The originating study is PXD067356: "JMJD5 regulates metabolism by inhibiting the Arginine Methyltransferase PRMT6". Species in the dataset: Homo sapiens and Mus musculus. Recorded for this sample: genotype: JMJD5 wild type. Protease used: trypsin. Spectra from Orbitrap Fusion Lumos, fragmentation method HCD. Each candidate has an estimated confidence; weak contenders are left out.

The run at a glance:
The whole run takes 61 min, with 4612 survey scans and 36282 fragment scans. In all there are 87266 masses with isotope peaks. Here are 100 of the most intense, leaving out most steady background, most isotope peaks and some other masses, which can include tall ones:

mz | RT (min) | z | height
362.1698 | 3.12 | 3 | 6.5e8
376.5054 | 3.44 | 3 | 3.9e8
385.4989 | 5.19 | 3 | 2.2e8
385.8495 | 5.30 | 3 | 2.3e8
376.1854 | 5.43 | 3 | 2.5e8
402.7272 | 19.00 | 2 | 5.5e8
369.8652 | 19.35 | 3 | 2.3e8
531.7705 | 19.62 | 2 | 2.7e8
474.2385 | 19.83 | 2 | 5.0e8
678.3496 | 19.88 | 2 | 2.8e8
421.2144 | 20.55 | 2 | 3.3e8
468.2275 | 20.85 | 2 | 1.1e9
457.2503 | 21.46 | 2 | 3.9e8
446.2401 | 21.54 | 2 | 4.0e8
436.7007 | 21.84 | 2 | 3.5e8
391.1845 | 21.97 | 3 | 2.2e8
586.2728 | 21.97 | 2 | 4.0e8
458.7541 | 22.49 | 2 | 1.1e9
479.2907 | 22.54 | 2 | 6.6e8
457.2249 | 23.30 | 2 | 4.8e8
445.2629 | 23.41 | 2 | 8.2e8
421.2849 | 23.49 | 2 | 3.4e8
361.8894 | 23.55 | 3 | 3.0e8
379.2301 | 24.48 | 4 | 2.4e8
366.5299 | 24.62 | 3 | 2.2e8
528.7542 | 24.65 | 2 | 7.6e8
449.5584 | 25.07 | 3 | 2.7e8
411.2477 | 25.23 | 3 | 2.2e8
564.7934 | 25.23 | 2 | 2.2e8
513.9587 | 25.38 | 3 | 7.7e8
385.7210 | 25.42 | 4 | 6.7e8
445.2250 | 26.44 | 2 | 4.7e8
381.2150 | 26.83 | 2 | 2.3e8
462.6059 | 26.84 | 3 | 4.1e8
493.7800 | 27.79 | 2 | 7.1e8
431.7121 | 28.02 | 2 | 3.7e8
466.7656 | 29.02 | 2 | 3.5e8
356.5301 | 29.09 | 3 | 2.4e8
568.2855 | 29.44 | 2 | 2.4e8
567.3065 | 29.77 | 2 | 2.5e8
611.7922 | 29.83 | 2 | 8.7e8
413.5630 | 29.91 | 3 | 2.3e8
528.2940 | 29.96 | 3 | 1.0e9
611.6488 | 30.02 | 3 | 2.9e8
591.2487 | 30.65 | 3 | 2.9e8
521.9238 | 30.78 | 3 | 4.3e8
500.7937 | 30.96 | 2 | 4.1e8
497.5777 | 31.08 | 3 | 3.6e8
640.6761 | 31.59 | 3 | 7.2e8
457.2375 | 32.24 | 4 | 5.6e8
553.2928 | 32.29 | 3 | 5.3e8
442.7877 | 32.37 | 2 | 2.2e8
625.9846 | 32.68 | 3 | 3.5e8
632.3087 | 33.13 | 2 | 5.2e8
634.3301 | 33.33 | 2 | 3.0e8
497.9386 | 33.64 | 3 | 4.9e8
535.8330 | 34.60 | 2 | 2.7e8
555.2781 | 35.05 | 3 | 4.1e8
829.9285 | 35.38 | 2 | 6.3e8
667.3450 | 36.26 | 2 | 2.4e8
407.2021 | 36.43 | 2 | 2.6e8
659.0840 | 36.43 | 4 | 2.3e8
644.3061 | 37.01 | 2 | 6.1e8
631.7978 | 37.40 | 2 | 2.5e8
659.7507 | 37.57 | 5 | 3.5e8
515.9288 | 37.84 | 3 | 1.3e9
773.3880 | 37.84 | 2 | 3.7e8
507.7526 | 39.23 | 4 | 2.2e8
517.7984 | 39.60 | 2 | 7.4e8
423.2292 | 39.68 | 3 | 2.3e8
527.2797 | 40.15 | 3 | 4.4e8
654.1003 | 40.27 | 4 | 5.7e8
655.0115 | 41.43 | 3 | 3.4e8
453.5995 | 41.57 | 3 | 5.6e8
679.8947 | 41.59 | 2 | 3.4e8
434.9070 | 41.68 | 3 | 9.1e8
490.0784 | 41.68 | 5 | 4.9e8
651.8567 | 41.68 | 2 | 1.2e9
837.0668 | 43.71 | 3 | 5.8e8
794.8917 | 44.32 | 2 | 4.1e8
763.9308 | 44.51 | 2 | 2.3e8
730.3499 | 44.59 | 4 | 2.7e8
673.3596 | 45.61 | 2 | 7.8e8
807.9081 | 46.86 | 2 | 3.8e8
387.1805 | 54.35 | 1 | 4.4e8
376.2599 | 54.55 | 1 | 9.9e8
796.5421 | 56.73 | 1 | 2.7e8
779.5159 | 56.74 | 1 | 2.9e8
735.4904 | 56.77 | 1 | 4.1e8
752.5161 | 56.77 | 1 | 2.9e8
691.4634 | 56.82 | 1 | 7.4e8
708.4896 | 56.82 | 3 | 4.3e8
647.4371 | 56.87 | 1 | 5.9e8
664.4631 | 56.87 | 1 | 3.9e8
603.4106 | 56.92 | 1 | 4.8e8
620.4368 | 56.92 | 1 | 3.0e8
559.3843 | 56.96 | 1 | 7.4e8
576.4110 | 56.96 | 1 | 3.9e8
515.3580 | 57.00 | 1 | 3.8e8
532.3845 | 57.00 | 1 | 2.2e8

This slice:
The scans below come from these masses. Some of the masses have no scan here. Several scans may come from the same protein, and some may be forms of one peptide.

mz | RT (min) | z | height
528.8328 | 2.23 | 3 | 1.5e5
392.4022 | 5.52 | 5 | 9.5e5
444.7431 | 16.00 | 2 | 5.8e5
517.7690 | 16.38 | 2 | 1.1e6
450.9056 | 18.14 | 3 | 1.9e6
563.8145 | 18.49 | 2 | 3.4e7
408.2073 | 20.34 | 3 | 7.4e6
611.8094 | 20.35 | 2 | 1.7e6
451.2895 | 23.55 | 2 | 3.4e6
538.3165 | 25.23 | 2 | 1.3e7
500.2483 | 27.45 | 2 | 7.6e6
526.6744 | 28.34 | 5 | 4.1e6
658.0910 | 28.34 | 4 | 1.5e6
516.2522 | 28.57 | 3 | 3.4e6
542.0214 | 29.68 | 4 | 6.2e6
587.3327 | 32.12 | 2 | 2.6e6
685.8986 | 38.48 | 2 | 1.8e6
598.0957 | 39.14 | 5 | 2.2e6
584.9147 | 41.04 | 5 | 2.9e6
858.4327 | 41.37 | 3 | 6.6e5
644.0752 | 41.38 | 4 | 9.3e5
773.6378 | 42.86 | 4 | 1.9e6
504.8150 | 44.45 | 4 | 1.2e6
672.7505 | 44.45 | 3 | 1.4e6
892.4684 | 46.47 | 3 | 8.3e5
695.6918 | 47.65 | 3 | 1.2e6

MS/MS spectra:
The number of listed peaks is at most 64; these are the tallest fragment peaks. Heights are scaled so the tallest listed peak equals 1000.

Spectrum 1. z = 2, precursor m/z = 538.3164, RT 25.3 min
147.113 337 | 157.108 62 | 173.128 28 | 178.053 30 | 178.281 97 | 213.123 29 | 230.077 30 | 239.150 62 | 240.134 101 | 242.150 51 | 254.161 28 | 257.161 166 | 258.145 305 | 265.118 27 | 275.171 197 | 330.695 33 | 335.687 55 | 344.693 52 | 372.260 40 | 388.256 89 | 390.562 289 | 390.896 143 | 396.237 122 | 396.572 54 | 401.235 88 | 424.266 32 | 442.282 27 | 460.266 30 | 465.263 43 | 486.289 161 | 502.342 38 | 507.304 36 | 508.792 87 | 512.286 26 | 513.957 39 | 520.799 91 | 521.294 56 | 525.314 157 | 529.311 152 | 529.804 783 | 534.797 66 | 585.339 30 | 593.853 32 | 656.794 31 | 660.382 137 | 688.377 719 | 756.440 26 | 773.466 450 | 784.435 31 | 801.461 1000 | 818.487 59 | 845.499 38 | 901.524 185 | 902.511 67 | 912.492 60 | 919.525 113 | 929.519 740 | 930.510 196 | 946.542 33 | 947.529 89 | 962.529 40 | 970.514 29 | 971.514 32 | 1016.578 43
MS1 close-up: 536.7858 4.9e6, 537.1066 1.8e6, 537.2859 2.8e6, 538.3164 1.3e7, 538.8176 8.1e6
Best match: RPGLTYLQK, probability 0.99
From: DNA-directed RNA polymerase III subunit RPC1 (POLR3A, O14802)
Matched peaks: 147.113 y1, 275.171 y2, 388.256 y3, 919.525 y8, 460.266 y8++, 254.161 b2, 424.266 b4, 525.314 b5, 688.377 b6, 344.693 b6++, 801.461 b7, 401.235 b7++, 929.519 b8, 465.263 b8++, 257.161 y2-H2O, 258.145 y2-NH3, 507.304 b5-H2O, 335.687 b6-H2O++, 784.435 b7-NH3, 912.492 b8-NH3, 660.382 a6, 773.466 a7, 901.524 a8, 529.311 p-H2O++, 529.804 p-NH3++, 242.150 internal LQ, 265.118 internal TY

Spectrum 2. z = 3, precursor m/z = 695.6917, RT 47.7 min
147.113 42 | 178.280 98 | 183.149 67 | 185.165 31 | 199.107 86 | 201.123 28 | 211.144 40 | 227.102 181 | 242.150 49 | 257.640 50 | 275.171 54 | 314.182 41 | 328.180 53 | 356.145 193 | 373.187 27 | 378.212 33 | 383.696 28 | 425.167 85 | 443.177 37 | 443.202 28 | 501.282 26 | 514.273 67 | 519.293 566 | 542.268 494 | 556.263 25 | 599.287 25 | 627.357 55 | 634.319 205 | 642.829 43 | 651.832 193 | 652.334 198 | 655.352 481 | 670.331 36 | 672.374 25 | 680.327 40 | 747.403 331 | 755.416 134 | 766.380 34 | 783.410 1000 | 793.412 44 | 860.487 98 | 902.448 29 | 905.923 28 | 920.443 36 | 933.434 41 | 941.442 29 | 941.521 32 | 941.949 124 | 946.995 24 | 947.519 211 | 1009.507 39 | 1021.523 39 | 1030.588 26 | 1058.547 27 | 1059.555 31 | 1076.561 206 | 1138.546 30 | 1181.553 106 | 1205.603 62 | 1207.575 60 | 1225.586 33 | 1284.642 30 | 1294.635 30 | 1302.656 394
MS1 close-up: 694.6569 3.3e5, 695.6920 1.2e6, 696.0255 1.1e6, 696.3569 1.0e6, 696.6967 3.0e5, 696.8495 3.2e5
Best match: DRGNVLQPEESLLDPFGAK, probability 0.99
From: BMP-2-inducible protein kinase (BMP2K, Q9NSY1)
Matched peaks: 147.113 y1, 275.171 y3, 519.293 y5, 634.319 y6, 747.403 y7, 860.487 y8, 947.519 y9, 1076.561 y10, 1205.603 y11, 1302.656 y12, 651.832 y12++, 443.202 b4, 542.268 b5, 655.352 b6, 328.180 b6++, 783.410 b7, 1009.507 b9, 1138.546 b10, 1225.586 b11, 201.123 y2-NH3, 1058.547 y10-H2O, 1284.642 y12-H2O, 642.829 y12-H2O++, 766.380 b7-NH3, 383.696 b7-NH3++, 1207.575 b11-H2O, 514.273 a5, 627.357 a6, 755.416 a7, 199.107 internal PE-CO, 227.102 internal PE, 242.150 internal LQ, 356.145 internal PEE, 373.187 internal PFGA, 443.177 internal PEES, 556.263 internal PEESL, 652.334 y12++ iso1, 1059.555 y10-H2O iso1

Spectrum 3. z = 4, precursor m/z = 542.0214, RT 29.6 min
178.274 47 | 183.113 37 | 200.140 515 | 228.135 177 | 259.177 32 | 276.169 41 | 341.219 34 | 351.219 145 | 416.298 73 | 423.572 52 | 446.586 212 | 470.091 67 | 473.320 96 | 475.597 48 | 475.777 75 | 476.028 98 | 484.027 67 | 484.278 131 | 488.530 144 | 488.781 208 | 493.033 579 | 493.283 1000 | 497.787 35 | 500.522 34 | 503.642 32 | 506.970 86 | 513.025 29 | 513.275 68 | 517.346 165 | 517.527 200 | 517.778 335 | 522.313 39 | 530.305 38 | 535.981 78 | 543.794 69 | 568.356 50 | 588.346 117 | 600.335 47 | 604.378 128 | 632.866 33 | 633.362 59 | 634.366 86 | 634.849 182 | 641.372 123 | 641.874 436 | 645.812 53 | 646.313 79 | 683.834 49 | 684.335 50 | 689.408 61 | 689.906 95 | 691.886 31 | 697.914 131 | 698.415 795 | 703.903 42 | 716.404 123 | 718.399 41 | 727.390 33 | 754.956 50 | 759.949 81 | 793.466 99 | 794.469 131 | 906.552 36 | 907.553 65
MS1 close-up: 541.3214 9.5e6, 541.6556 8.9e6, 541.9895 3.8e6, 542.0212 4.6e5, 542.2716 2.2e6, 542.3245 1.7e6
Best match: no confident match
Some peaks fit a peptide that may have been co-isolated: NILPRGAAIQDGRLK [z=3] - 228.135 b2, 341.219 b3, 416.298 y3, 473.320 y4, 588.346 y5, 716.404 y6, 793.466 b8, 906.552 b9

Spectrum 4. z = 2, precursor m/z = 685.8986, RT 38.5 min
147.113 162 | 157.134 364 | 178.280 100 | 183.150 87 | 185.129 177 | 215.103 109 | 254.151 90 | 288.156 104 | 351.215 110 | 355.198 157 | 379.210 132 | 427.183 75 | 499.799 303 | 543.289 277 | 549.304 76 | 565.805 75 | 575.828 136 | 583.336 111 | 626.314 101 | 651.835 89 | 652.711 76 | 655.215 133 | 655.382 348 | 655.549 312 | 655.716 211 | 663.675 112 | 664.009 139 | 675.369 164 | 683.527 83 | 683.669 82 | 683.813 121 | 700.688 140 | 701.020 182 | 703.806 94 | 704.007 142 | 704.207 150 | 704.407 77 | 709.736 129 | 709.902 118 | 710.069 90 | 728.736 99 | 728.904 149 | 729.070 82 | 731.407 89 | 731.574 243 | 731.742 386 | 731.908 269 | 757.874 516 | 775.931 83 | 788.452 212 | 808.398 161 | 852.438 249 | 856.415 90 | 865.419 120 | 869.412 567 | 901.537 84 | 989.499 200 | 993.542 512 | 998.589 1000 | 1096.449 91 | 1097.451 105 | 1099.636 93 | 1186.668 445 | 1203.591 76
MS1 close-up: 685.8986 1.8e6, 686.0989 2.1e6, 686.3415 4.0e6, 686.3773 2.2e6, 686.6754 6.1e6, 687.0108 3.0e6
Best match: AISTPIITAQLDK, probability 0.99
From: DNA-directed RNA polymerase III subunit RPC1 (POLR3A, O14802)
Matched peaks: 147.113 y1, 675.369 y6, 788.452 y7, 901.537 y8, 998.589 y9, 499.799 y9++, 1099.636 y10, 1186.668 y11, 185.129 b2, 254.151 b3-H2O, 355.198 b4-H2O, 157.134 a2

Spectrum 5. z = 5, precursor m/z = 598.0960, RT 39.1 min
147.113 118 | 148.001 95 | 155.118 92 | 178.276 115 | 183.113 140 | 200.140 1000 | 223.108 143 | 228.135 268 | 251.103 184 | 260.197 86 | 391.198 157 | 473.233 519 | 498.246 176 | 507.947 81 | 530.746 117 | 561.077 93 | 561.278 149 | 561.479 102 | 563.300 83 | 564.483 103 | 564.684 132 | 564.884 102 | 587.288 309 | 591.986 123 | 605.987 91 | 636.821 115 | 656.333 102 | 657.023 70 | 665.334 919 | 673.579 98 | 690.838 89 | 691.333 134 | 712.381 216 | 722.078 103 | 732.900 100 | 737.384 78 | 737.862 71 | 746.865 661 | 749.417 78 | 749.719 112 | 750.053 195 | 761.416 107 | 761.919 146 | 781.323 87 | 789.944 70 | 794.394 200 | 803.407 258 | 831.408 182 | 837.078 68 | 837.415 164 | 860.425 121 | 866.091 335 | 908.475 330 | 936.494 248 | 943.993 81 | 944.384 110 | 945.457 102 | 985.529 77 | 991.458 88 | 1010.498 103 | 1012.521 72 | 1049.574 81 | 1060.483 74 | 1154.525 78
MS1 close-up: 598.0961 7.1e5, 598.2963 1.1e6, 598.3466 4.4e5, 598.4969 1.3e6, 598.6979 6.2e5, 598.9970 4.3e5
Best match: NLYSQDNQHAPLLYGVLDHRMGTSEK, probability 0.99
From: DNA-directed RNA polymerase III subunit RPC1 (POLR3A, O14802)
Matched peaks: 147.113 y1, 945.457 y8, 473.233 y8++, 1060.483 y9, 530.746 y9++, 587.288 y10++, 636.821 y11++, 665.334 y12++, 746.865 y13++, 498.246 y13+++, 803.407 y14++, 908.475 y16++, 605.987 y16+++, 943.993 y17++, 1012.521 y18++, 794.394 y21+++, 837.078 y22+++, 866.091 y23+++, 228.135 b2, 391.198 b3, 691.333 b12++, 656.333 y12-H2O++, 737.862 y13-H2O++, 200.140 a2, 223.108 internal YS-CO, 251.103 internal YS, 837.415 y22+++ iso1

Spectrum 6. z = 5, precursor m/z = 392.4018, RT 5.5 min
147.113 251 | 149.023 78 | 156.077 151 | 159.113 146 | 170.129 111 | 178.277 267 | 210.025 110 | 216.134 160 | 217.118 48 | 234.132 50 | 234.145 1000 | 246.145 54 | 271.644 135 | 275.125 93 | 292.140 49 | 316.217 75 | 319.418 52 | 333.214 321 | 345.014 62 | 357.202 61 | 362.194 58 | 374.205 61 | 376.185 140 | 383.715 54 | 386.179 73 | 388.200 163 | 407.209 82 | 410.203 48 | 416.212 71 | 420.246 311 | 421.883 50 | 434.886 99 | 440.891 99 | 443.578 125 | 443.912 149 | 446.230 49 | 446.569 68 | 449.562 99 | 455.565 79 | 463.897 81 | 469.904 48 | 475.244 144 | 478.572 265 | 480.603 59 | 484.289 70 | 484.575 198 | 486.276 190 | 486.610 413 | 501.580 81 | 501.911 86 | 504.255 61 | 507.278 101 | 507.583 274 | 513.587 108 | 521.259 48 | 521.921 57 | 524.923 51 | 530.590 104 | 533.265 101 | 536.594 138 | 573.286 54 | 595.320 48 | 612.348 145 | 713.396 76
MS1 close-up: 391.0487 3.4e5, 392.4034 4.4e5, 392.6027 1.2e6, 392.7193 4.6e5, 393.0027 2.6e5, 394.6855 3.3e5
Best match: NRDRPTREHTTSSSVSK, probability 0.99
From: Spliceosome-associated protein CWC15 homolog (CWC15, Q9P013)
Matched peaks: 147.113 y1, 234.145 y2, 333.214 y3, 420.246 y4, 507.278 y5, 386.179 b3, 271.644 b4++, 388.200 b9+++, 421.883 b10+++, 455.565 b11+++, 484.575 b12+++, 513.587 b13+++, 216.134 y2-H2O, 217.118 y2-NH3, 573.286 b9-NH3++

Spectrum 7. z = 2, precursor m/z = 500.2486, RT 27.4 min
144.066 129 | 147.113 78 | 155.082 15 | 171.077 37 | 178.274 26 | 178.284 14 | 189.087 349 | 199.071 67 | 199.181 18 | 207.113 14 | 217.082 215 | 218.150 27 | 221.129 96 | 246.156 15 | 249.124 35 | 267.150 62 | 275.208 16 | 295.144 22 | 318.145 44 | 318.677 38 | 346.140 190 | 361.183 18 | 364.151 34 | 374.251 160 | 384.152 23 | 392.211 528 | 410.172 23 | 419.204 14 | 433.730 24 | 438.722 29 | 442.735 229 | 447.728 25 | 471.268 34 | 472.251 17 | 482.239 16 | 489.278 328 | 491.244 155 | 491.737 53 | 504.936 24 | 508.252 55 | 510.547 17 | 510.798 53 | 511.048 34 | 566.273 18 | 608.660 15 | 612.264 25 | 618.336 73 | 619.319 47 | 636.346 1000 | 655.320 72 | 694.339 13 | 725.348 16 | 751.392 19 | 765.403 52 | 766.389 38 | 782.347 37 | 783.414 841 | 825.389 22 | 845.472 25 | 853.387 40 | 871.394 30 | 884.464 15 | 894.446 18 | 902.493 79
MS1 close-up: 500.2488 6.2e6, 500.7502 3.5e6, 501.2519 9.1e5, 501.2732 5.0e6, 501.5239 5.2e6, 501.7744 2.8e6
Best match: DTFFDRAK, probability 0.99
From: DNA-directed RNA polymerase III subunit RPC1 (POLR3A, O14802)
Matched peaks: 147.113 y1, 218.150 y2, 374.251 y3, 489.278 y4, 636.346 y5, 318.677 y5++, 783.414 y6, 392.211 y6++, 884.464 y7, 442.735 y7++, 217.082 b2, 364.151 b3, 782.347 b6, 853.387 b7, 471.268 y4-H2O, 472.251 y4-NH3, 618.336 y5-H2O, 619.319 y5-NH3, 765.403 y6-H2O, 766.389 y6-NH3, 433.730 y7-H2O++, 199.071 b2-H2O, 346.140 b3-H2O, 189.087 a2, 825.389 a7, 491.244 p-H2O++, 491.737 p-NH3++, 221.129 internal TF-CO, 249.124 internal TF, 267.150 internal FF-CO, 295.144 internal FF, 410.172 internal FFD, 419.204 internal FDR, 566.273 internal FFDR

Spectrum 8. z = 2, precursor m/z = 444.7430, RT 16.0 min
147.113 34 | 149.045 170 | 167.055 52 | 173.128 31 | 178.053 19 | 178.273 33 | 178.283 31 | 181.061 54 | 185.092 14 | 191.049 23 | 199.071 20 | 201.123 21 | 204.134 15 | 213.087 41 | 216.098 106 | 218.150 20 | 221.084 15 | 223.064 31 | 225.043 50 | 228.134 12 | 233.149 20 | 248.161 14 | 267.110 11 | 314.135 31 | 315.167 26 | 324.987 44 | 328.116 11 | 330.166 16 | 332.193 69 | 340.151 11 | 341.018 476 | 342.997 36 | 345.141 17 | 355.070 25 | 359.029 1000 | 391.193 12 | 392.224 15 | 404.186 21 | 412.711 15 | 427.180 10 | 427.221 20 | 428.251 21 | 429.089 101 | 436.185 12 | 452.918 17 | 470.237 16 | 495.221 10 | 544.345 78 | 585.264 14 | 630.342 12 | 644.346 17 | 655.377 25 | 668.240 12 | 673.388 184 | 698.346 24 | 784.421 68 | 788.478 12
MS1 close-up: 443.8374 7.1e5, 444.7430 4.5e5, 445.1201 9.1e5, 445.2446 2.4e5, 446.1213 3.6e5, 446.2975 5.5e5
Best match: SQEVINAK, probability 0.75
Matched peaks: 147.113 y1, 218.150 y2, 332.193 y3, 544.345 y5, 673.388 y6, 216.098 b2, 345.141 b3, 201.123 y2-NH3, 315.167 y3-NH3, 428.251 y4-NH3, 655.377 y6-H2O, 784.421 y7-NH3, 392.224 y7-H2O++, 199.071 b2-NH3, 328.116 b3-NH3, 427.180 b4-NH3

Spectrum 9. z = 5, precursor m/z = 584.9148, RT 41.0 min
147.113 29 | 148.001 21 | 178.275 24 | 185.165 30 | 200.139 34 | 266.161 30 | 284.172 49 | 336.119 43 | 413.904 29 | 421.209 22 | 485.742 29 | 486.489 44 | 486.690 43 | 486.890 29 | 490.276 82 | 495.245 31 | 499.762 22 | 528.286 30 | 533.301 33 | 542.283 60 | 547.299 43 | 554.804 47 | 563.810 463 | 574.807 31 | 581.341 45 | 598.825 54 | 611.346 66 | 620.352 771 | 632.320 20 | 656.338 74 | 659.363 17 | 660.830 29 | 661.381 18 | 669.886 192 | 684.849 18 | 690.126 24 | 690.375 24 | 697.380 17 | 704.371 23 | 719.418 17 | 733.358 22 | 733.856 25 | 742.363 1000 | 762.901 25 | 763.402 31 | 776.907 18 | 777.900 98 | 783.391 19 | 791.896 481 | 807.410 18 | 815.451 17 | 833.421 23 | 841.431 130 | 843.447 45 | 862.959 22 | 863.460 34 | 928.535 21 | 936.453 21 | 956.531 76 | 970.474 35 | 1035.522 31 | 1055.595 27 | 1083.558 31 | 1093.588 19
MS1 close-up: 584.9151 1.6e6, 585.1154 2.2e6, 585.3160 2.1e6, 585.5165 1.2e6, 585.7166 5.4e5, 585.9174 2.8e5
Best match: YGDIVERHLIDGDVVLFNRQPSLHK, probability 0.98
From: DNA-directed RNA polymerase III subunit RPC1 (POLR3A, O14802)
Matched peaks: 147.113 y1, 284.172 y2, 581.341 y5, 490.276 y8++, 563.810 y9++, 620.352 y10++, 413.904 y10+++, 669.886 y11++, 719.418 y12++, 862.959 y15++, 336.119 b3, 833.421 b7, 970.474 b8, 485.742 b8++, 1083.558 b9, 542.283 b9++, 598.825 b10++, 656.338 b11++, 684.849 b12++, 742.363 b13++, 495.245 b13+++, 791.896 b14++, 841.431 b15++, 266.161 y2-H2O, 554.804 y9-H2O++, 611.346 y10-H2O++, 733.358 b13-H2O++, 733.856 b13-NH3++, 783.391 b14-NH3++, 863.460 y15++ iso1

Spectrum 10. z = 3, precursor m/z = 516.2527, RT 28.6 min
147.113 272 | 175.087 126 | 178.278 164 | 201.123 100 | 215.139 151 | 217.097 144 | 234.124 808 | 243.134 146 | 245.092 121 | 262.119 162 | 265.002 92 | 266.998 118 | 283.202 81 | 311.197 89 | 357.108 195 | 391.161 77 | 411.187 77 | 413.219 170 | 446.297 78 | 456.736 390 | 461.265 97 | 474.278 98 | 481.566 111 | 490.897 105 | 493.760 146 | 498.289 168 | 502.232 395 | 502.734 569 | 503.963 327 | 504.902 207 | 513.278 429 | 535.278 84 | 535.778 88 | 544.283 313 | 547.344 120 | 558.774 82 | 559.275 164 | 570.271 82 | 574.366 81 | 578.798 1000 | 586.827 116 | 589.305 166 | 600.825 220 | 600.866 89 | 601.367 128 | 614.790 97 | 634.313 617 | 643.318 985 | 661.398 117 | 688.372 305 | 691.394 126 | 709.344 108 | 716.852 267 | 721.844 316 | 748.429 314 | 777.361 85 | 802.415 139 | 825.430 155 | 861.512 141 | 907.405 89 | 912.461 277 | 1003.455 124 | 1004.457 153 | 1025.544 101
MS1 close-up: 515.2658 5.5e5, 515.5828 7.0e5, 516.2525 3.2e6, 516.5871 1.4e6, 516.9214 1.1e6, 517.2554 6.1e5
Best match: NFEMLSHVDRNGK, probability 0.99
From: Zinc finger MYM-type protein 3 (ZMYM3, Q14202)
Matched peaks: 147.113 y1, 474.278 y4, 589.305 y5, 688.372 y6, 825.430 y7, 413.219 y7++, 912.461 y8, 456.736 y8++, 1025.544 y9, 513.278 y9++, 578.798 y10++, 643.318 y11++, 716.852 y12++, 262.119 b2, 391.161 b3, 634.313 y11-H2O++, 245.092 b2-NH3, 234.124 a2, 201.123 internal LS

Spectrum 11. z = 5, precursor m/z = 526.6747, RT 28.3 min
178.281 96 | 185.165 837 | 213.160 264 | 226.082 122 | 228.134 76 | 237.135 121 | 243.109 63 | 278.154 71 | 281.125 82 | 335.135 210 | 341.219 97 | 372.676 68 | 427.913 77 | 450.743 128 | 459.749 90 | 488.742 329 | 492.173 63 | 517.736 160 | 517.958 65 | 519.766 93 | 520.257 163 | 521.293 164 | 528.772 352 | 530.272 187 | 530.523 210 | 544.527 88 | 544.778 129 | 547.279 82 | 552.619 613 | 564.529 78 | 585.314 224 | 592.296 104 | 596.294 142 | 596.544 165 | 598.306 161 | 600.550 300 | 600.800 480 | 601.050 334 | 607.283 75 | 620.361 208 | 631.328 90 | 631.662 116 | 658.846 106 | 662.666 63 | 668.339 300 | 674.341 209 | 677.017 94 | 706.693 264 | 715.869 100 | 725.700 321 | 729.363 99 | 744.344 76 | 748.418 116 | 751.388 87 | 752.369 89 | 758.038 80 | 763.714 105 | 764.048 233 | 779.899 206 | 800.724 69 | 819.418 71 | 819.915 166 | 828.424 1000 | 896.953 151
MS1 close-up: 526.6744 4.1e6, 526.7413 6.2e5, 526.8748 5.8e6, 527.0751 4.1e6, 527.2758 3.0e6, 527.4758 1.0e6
Best match: LVQNGPEVHPGANFIQQRHTQMK, probability 0.99
From: DNA-directed RNA polymerase III subunit RPC1 (POLR3A, O14802)
Matched peaks: 278.154 y2, 528.772 y8++, 585.314 y9++, 658.846 y10++, 715.869 y11++, 751.388 y12++, 779.899 y13++, 828.424 y14++, 552.619 y14+++, 896.953 y15++, 598.306 y15+++, 631.328 y16+++, 674.341 y17+++, 706.693 y18+++, 725.700 y19+++, 763.714 y20+++, 213.160 b2, 341.219 b3, 519.766 y8-H2O++, 520.257 y8-NH3++, 819.418 y14-H2O++, 819.915 y14-NH3++, 185.165 a2, 228.134 internal VQ, 237.135 internal VH, 243.109 internal QN, 631.662 y16+++ iso1, 764.048 y20+++ iso1

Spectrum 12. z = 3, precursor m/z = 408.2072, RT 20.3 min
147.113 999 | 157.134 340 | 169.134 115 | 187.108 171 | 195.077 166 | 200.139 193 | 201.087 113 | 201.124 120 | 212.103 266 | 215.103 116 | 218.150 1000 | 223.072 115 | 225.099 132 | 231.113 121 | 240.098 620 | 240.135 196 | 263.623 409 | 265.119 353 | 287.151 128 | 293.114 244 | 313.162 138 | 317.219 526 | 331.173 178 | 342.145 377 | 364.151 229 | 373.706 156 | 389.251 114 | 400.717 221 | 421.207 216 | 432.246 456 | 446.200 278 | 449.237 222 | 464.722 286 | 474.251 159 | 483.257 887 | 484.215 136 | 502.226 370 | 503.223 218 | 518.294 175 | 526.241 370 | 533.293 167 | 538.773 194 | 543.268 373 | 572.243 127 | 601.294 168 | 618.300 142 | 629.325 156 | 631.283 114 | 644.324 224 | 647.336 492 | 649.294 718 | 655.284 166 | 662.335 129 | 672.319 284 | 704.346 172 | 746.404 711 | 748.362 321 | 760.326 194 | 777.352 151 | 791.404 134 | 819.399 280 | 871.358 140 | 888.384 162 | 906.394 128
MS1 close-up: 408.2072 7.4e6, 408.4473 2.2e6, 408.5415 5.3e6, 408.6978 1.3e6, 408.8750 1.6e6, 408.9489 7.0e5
Best match: EQFRETDVAK, probability 0.99
From: DNA-directed RNA polymerase III subunit RPC1 (POLR3A, O14802)
Matched peaks: 147.113 y1, 218.150 y2, 317.219 y3, 432.246 y4, 533.293 y5, 662.335 y6, 483.257 y8++, 906.394 b7, 200.139 y2-H2O, 201.124 y2-NH3, 644.324 y6-H2O, 400.717 y7-H2O++, 474.251 y8-H2O++, 538.773 y9-NH3++, 240.098 b2-H2O, 543.268 b4-H2O, 888.384 b7-H2O, 502.226 internal RETD

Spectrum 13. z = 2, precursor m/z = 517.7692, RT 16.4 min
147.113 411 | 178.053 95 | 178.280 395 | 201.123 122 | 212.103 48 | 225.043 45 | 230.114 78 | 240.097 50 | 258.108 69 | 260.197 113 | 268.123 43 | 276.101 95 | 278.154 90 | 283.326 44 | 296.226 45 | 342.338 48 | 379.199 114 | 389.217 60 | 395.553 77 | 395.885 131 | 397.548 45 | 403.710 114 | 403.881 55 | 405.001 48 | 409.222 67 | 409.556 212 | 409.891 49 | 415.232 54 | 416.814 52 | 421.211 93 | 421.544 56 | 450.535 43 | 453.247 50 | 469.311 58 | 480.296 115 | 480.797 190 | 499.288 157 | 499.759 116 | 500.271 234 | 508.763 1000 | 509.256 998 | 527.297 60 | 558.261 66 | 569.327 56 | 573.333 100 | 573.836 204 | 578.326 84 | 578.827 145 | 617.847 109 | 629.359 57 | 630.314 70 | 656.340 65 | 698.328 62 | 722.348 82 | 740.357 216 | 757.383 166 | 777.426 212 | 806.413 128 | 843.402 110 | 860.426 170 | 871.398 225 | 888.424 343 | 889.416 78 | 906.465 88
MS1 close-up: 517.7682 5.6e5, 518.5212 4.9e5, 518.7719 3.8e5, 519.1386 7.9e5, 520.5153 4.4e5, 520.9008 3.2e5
Best match: QELRETMK, probability 0.99
From: DNA-directed RNA polymerase III subunit RPC7 (POLR3G, O15318)
Matched peaks: 147.113 y1, 278.154 y2, 379.199 y3, 777.426 y6, 389.217 y6++, 906.465 y7, 258.108 b2, 527.297 b4, 656.340 b5, 757.383 b6, 888.424 b7, 240.097 b2-H2O, 740.357 b6-NH3, 871.398 b7-NH3, 230.114 a2, 860.426 a7, 508.763 p-H2O++, 509.256 p-NH3++

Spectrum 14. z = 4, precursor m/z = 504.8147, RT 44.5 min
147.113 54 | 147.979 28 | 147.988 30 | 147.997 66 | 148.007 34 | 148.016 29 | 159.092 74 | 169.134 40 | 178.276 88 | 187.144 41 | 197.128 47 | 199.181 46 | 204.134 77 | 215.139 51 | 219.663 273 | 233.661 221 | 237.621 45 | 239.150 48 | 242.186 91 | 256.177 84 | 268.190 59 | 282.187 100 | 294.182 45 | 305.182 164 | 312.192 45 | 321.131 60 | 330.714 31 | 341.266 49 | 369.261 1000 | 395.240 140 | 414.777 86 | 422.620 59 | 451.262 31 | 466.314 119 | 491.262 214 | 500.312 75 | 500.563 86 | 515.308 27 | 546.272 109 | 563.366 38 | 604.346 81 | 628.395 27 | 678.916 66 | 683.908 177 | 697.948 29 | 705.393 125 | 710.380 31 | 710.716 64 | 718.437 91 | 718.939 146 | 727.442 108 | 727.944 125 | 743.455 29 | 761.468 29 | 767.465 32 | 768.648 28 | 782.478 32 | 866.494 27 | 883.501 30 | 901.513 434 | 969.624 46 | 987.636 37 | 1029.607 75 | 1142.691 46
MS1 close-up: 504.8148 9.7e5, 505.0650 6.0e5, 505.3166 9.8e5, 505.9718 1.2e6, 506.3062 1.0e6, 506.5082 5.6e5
Best match: VRLPPPTILKPVTLWTGK, probability 0.99
From: DNA-directed RNA polymerase III subunit RPC1 (POLR3A, O14802)
Matched peaks: 147.113 y1, 204.134 y2, 305.182 y3, 491.262 y4, 604.346 y5, 705.393 y6, 901.513 y8, 451.262 y8++, 1029.607 y9, 515.308 y9++, 1142.691 y10, 628.395 y11++, 678.916 y12++, 727.442 y13++, 256.177 b2, 369.261 b3, 466.314 b4, 233.661 b4++, 563.366 b5, 282.187 b5++, 330.714 b6++, 761.468 b7, 987.636 b9, 237.621 y4-NH3++, 883.501 y8-H2O, 718.437 y13-H2O++, 239.150 b2-NH3, 743.455 b7-H2O, 969.624 b9-H2O, 697.948 b13-H2O++, 341.266 a3, 500.312 p-H2O++++, 500.563 p-NH3++++, 169.134 internal PV-CO, 187.144 internal TI-CO, 197.128 internal PV, 215.139 internal TI, 242.186 internal LK, 294.182 internal PTI-H2O, 312.192 internal PTI, 159.092 imm W, 718.939 y13-H2O++ iso1, 727.944 y13++ iso1

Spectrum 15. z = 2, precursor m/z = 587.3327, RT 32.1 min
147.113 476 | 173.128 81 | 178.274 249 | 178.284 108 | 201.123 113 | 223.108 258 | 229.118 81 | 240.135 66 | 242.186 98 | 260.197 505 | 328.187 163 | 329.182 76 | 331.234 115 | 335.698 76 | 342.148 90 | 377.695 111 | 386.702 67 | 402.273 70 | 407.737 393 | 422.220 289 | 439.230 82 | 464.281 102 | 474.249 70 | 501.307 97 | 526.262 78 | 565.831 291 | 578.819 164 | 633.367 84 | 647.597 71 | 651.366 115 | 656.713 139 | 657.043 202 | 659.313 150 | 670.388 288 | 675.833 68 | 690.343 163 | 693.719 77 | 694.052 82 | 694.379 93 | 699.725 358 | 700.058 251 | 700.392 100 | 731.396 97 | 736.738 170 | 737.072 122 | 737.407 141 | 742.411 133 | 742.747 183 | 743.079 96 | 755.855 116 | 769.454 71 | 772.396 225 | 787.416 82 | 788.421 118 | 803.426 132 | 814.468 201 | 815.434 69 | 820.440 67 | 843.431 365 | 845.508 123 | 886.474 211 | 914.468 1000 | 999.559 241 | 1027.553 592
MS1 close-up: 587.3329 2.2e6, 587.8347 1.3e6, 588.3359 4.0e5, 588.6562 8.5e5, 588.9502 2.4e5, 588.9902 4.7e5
Best match: [+43.0058]-ERSGVSLAALK, probability 0.60
From: Histone H1.4 (H1-4, P10412) (or a close relative), if the peptide is right
Matched peaks: 147.113 y1, 260.197 y2, 331.234 y3, 402.273 y4, 845.508 y9, 501.307 y10++, 659.313 b6, 772.396 b7, 386.702 b7++, 843.431 b8, 422.220 b8++, 914.468 b9, 1027.553 b10, 242.186 y2-H2O, 377.695 b7-H2O++, 815.434 a8, 886.474 a9, 999.559 a10, 578.819 p-NH3++

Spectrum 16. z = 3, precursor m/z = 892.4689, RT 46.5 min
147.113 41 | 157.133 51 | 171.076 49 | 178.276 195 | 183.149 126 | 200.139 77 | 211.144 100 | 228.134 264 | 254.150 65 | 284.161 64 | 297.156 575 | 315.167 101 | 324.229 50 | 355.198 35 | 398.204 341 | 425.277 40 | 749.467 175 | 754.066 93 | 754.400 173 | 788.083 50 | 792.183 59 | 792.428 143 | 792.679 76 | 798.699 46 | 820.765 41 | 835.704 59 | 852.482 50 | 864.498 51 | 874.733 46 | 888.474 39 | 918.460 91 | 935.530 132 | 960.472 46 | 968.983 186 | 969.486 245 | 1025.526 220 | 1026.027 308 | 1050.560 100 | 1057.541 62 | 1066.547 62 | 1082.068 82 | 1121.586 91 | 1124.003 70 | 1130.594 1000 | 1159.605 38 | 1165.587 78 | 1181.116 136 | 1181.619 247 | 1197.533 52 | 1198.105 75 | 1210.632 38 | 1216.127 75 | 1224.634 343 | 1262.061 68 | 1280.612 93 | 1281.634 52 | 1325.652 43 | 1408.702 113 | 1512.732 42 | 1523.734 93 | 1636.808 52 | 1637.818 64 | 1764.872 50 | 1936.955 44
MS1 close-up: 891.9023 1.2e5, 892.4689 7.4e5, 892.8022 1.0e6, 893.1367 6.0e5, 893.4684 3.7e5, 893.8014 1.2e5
Best match: [+43.0058]-AISTPIITAQLDKDDDADYARLVK, probability 0.85
From: DNA-directed RNA polymerase III subunit RPC1 (POLR3A, O14802)
Matched peaks: 147.113 y1, 749.467 y6, 864.498 y7, 935.530 y8, 1050.560 y9, 1165.587 y10, 1280.612 y11, 1408.702 y12, 1523.734 y13, 1636.808 y14, 1764.872 y15, 918.460 y16++, 1936.955 y17, 968.983 y17++, 1025.526 y18++, 1082.068 y19++, 1130.594 y20++, 1181.116 y21++, 1224.634 y22++, 228.134 b2, 315.167 b3, 960.472 y17-NH3++, 1121.586 y20-H2O++, 1216.127 y22-NH3++, 297.156 b3-H2O, 398.204 b4-H2O, 200.139 a2, 183.149 internal PI-CO, 211.144 internal PI, 324.229 internal PII, 425.277 internal TPII, 969.486 y17++ iso1, 1026.027 y18++ iso1, 1181.619 y21++ iso1, 1637.818 y14 iso1

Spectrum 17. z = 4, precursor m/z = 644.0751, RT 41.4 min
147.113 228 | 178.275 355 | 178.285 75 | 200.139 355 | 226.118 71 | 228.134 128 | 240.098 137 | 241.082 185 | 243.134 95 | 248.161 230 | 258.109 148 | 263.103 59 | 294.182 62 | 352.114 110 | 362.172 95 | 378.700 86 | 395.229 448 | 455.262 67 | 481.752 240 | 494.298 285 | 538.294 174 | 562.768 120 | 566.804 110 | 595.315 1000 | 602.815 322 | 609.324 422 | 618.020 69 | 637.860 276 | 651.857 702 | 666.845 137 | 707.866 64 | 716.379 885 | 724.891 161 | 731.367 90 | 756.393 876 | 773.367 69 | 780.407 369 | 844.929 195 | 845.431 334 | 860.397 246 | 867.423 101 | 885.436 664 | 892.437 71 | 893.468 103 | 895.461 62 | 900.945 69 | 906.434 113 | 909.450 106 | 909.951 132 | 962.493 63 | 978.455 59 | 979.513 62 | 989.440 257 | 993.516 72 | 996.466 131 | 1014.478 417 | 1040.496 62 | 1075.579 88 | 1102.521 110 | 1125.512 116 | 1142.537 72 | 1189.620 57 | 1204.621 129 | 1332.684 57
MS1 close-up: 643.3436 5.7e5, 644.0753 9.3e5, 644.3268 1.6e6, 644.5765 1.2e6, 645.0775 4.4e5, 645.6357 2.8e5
Best match: NLPQHRFPAAGLEQEEFDVFTK, probability 0.99
From: BMP-2-inducible protein kinase (BMP2K, Q9NSY1)
Matched peaks: 147.113 y1, 248.161 y2, 395.229 y3, 494.298 y4, 609.324 y5, 756.393 y6, 378.700 y6++, 885.436 y7, 1014.478 y8, 1142.537 y9, 228.134 b2, 893.468 b7, 566.804 b10++, 1189.620 b11, 595.315 b11++, 651.857 b12++, 716.379 b13++, 780.407 b14++, 844.929 b15++, 909.450 b16++, 1040.496 b18++, 867.423 y7-H2O, 996.466 y8-H2O, 1125.512 y9-NH3, 562.768 y9-H2O++, 707.866 b13-NH3++, 900.945 b16-NH3++, 200.139 a2, 226.118 internal PQ, 240.098 internal EQ-H2O, 243.134 internal LE, 258.109 internal EQ, 263.103 internal FD, 362.172 internal FDV, 845.431 b15++ iso1, 909.951 b16++ iso1

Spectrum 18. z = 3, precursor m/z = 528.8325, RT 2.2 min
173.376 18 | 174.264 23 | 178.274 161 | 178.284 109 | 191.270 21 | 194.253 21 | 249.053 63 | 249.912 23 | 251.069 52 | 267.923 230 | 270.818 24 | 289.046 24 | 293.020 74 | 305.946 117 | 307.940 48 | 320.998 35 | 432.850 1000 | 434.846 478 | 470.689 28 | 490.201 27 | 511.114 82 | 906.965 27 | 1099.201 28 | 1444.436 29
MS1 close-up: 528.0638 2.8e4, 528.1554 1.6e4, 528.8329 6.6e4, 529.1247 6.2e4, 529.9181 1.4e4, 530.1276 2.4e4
Best match: unassigned

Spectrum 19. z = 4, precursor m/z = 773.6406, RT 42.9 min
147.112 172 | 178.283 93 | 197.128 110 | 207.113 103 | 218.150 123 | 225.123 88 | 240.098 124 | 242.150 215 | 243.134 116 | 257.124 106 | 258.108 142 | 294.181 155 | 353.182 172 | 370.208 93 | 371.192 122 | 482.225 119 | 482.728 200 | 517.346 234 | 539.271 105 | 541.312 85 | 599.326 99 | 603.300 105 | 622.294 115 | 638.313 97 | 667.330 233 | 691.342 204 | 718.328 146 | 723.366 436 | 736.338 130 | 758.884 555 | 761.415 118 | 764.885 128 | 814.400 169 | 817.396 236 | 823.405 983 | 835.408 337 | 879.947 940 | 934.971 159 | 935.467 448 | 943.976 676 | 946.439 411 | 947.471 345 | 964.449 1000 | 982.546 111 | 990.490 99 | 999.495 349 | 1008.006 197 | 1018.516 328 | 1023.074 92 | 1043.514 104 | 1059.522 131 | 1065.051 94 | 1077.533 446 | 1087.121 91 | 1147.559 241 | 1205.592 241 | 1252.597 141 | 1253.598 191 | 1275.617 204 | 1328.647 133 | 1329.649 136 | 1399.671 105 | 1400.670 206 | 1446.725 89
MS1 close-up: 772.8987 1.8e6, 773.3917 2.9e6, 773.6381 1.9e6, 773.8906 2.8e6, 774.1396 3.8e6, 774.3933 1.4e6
Best match: EQVHQGGVELQQLEAGLQEAGEEDTRLK, probability 0.99
From: Kinetochore protein Spc24 (SPC24, Q8NBT2)
Matched peaks: 147.112 y1, 517.346 y4, 761.415 y6, 947.471 y8, 1018.516 y9, 1147.559 y10, 1275.617 y11, 638.313 y11++, 723.366 y13++, 758.884 y14++, 823.405 y15++, 879.947 y16++, 943.976 y17++, 1008.006 y18++, 258.108 b2, 622.294 b5, 736.338 b7, 835.408 b8, 964.449 b9, 482.728 b9++, 1077.533 b10, 539.271 b10++, 1205.592 b11, 603.300 b11++, 667.330 b12++, 1446.725 b13, 814.400 y15-H2O++, 934.971 y17-H2O++, 935.467 y17-NH3++, 999.495 y18-NH3++, 240.098 b2-H2O, 718.328 b7-H2O, 817.396 b8-H2O, 946.439 b9-H2O, 1059.522 b10-H2O, 225.123 internal EL-H2O, 242.150 internal LQ, 243.134 internal EL, 257.124 internal QQ, 353.182 internal ELQ-H2O, 370.208 internal LQQ, 371.192 internal ELQ

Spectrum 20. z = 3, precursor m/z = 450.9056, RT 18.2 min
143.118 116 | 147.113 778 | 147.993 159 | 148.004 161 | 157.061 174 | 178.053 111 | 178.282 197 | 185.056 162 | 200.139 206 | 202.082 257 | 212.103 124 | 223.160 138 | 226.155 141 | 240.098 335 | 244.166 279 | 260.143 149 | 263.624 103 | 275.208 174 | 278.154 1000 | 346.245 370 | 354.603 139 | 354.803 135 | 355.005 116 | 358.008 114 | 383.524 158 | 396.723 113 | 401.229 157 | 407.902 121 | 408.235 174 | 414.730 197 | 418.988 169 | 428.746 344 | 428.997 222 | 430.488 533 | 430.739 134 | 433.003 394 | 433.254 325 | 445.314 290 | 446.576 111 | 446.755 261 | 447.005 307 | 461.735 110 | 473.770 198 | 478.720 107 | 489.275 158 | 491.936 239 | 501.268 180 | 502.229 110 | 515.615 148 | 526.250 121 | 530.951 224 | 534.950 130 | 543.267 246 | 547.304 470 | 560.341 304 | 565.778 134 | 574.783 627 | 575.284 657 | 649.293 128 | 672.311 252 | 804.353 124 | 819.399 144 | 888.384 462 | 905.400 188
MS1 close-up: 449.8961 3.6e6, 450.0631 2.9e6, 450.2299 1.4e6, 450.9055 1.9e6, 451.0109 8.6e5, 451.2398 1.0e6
Compared with scan 12, the neutral mass is about 128.10 Da heavier. Recurring here: scan 12's y1. Moved by the same mass, divided by the ion's charge: scan 12's y2 to 346.245 (y3 here), y3 to 445.314 (y4 here), y4 to 560.341 (y5 here), y8++ to 547.304 (y9++ here).
Best match: EQFRETDVAKK, probability 0.99
From: DNA-directed RNA polymerase III subunit RPC1 (POLR3A, O14802)
Matched peaks: 147.113 y1, 275.208 y2, 346.245 y3, 445.314 y4, 223.160 y4++, 560.341 y5, 473.770 y8++, 547.304 y9++, 240.098 b2-H2O, 543.267 b4-H2O, 672.311 b5-H2O, 888.384 b7-H2O, 502.229 internal RETD

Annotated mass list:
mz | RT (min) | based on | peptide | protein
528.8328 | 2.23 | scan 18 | unknown | -
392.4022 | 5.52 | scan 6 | NRDRPTREHTTSSSVSK | CWC15
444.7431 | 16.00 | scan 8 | SQEVINAK (uncertain) | -
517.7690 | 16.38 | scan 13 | QELRETMK | POLR3G
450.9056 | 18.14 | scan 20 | EQFRETDVAKK | POLR3A
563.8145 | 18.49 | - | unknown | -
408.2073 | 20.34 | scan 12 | EQFRETDVAK | POLR3A
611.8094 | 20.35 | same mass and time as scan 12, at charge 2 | EQFRETDVAK | POLR3A
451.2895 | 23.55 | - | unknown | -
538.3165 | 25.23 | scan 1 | RPGLTYLQK | POLR3A
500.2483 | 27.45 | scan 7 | DTFFDRAK | POLR3A
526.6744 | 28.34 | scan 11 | LVQNGPEVHPGANFIQQRHTQMK | POLR3A
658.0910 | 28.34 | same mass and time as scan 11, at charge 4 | LVQNGPEVHPGANFIQQRHTQMK | POLR3A
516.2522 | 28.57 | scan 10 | NFEMLSHVDRNGK | ZMYM3
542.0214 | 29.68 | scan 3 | unknown | -
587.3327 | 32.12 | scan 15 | [+43.0058]-ERSGVSLAALK (uncertain) | H1-4 (or a close relative), if the peptide is right
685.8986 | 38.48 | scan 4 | AISTPIITAQLDK | POLR3A
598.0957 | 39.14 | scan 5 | NLYSQDNQHAPLLYGVLDHRMGTSEK | POLR3A
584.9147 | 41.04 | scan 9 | YGDIVERHLIDGDVVLFNRQPSLHK | POLR3A
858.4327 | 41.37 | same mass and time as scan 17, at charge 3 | NLPQHRFPAAGLEQEEFDVFTK | BMP2K
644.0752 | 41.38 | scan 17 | NLPQHRFPAAGLEQEEFDVFTK | BMP2K
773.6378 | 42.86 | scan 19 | EQVHQGGVELQQLEAGLQEAGEEDTRLK | SPC24
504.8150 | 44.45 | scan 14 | VRLPPPTILKPVTLWTGK | POLR3A
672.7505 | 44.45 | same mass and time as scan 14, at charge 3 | VRLPPPTILKPVTLWTGK | POLR3A
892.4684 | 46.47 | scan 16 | [+43.0058]-AISTPIITAQLDKDDDADYARLVK | POLR3A
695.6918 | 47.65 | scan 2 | DRGNVLQPEESLLDPFGAK | BMP2K

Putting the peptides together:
- Scans 1, 4, 5, 7, 9, 11, 12, 14, 16 and 20: 10 peptides of DNA-directed RNA polymerase III subunit RPC1 (POLR3A, O14802). These scans cover residues 4-14, 40-65, 131-139, 407-429, 446-470, 556-563, 581-598 and 1079-1102 of its 1390 residues.
- Scans 2 and 17: 2 peptides of BMP-2-inducible protein kinase (BMP2K, Q9NSY1). These scans cover residues 879-900 and 1054-1072 of its 1161 residues.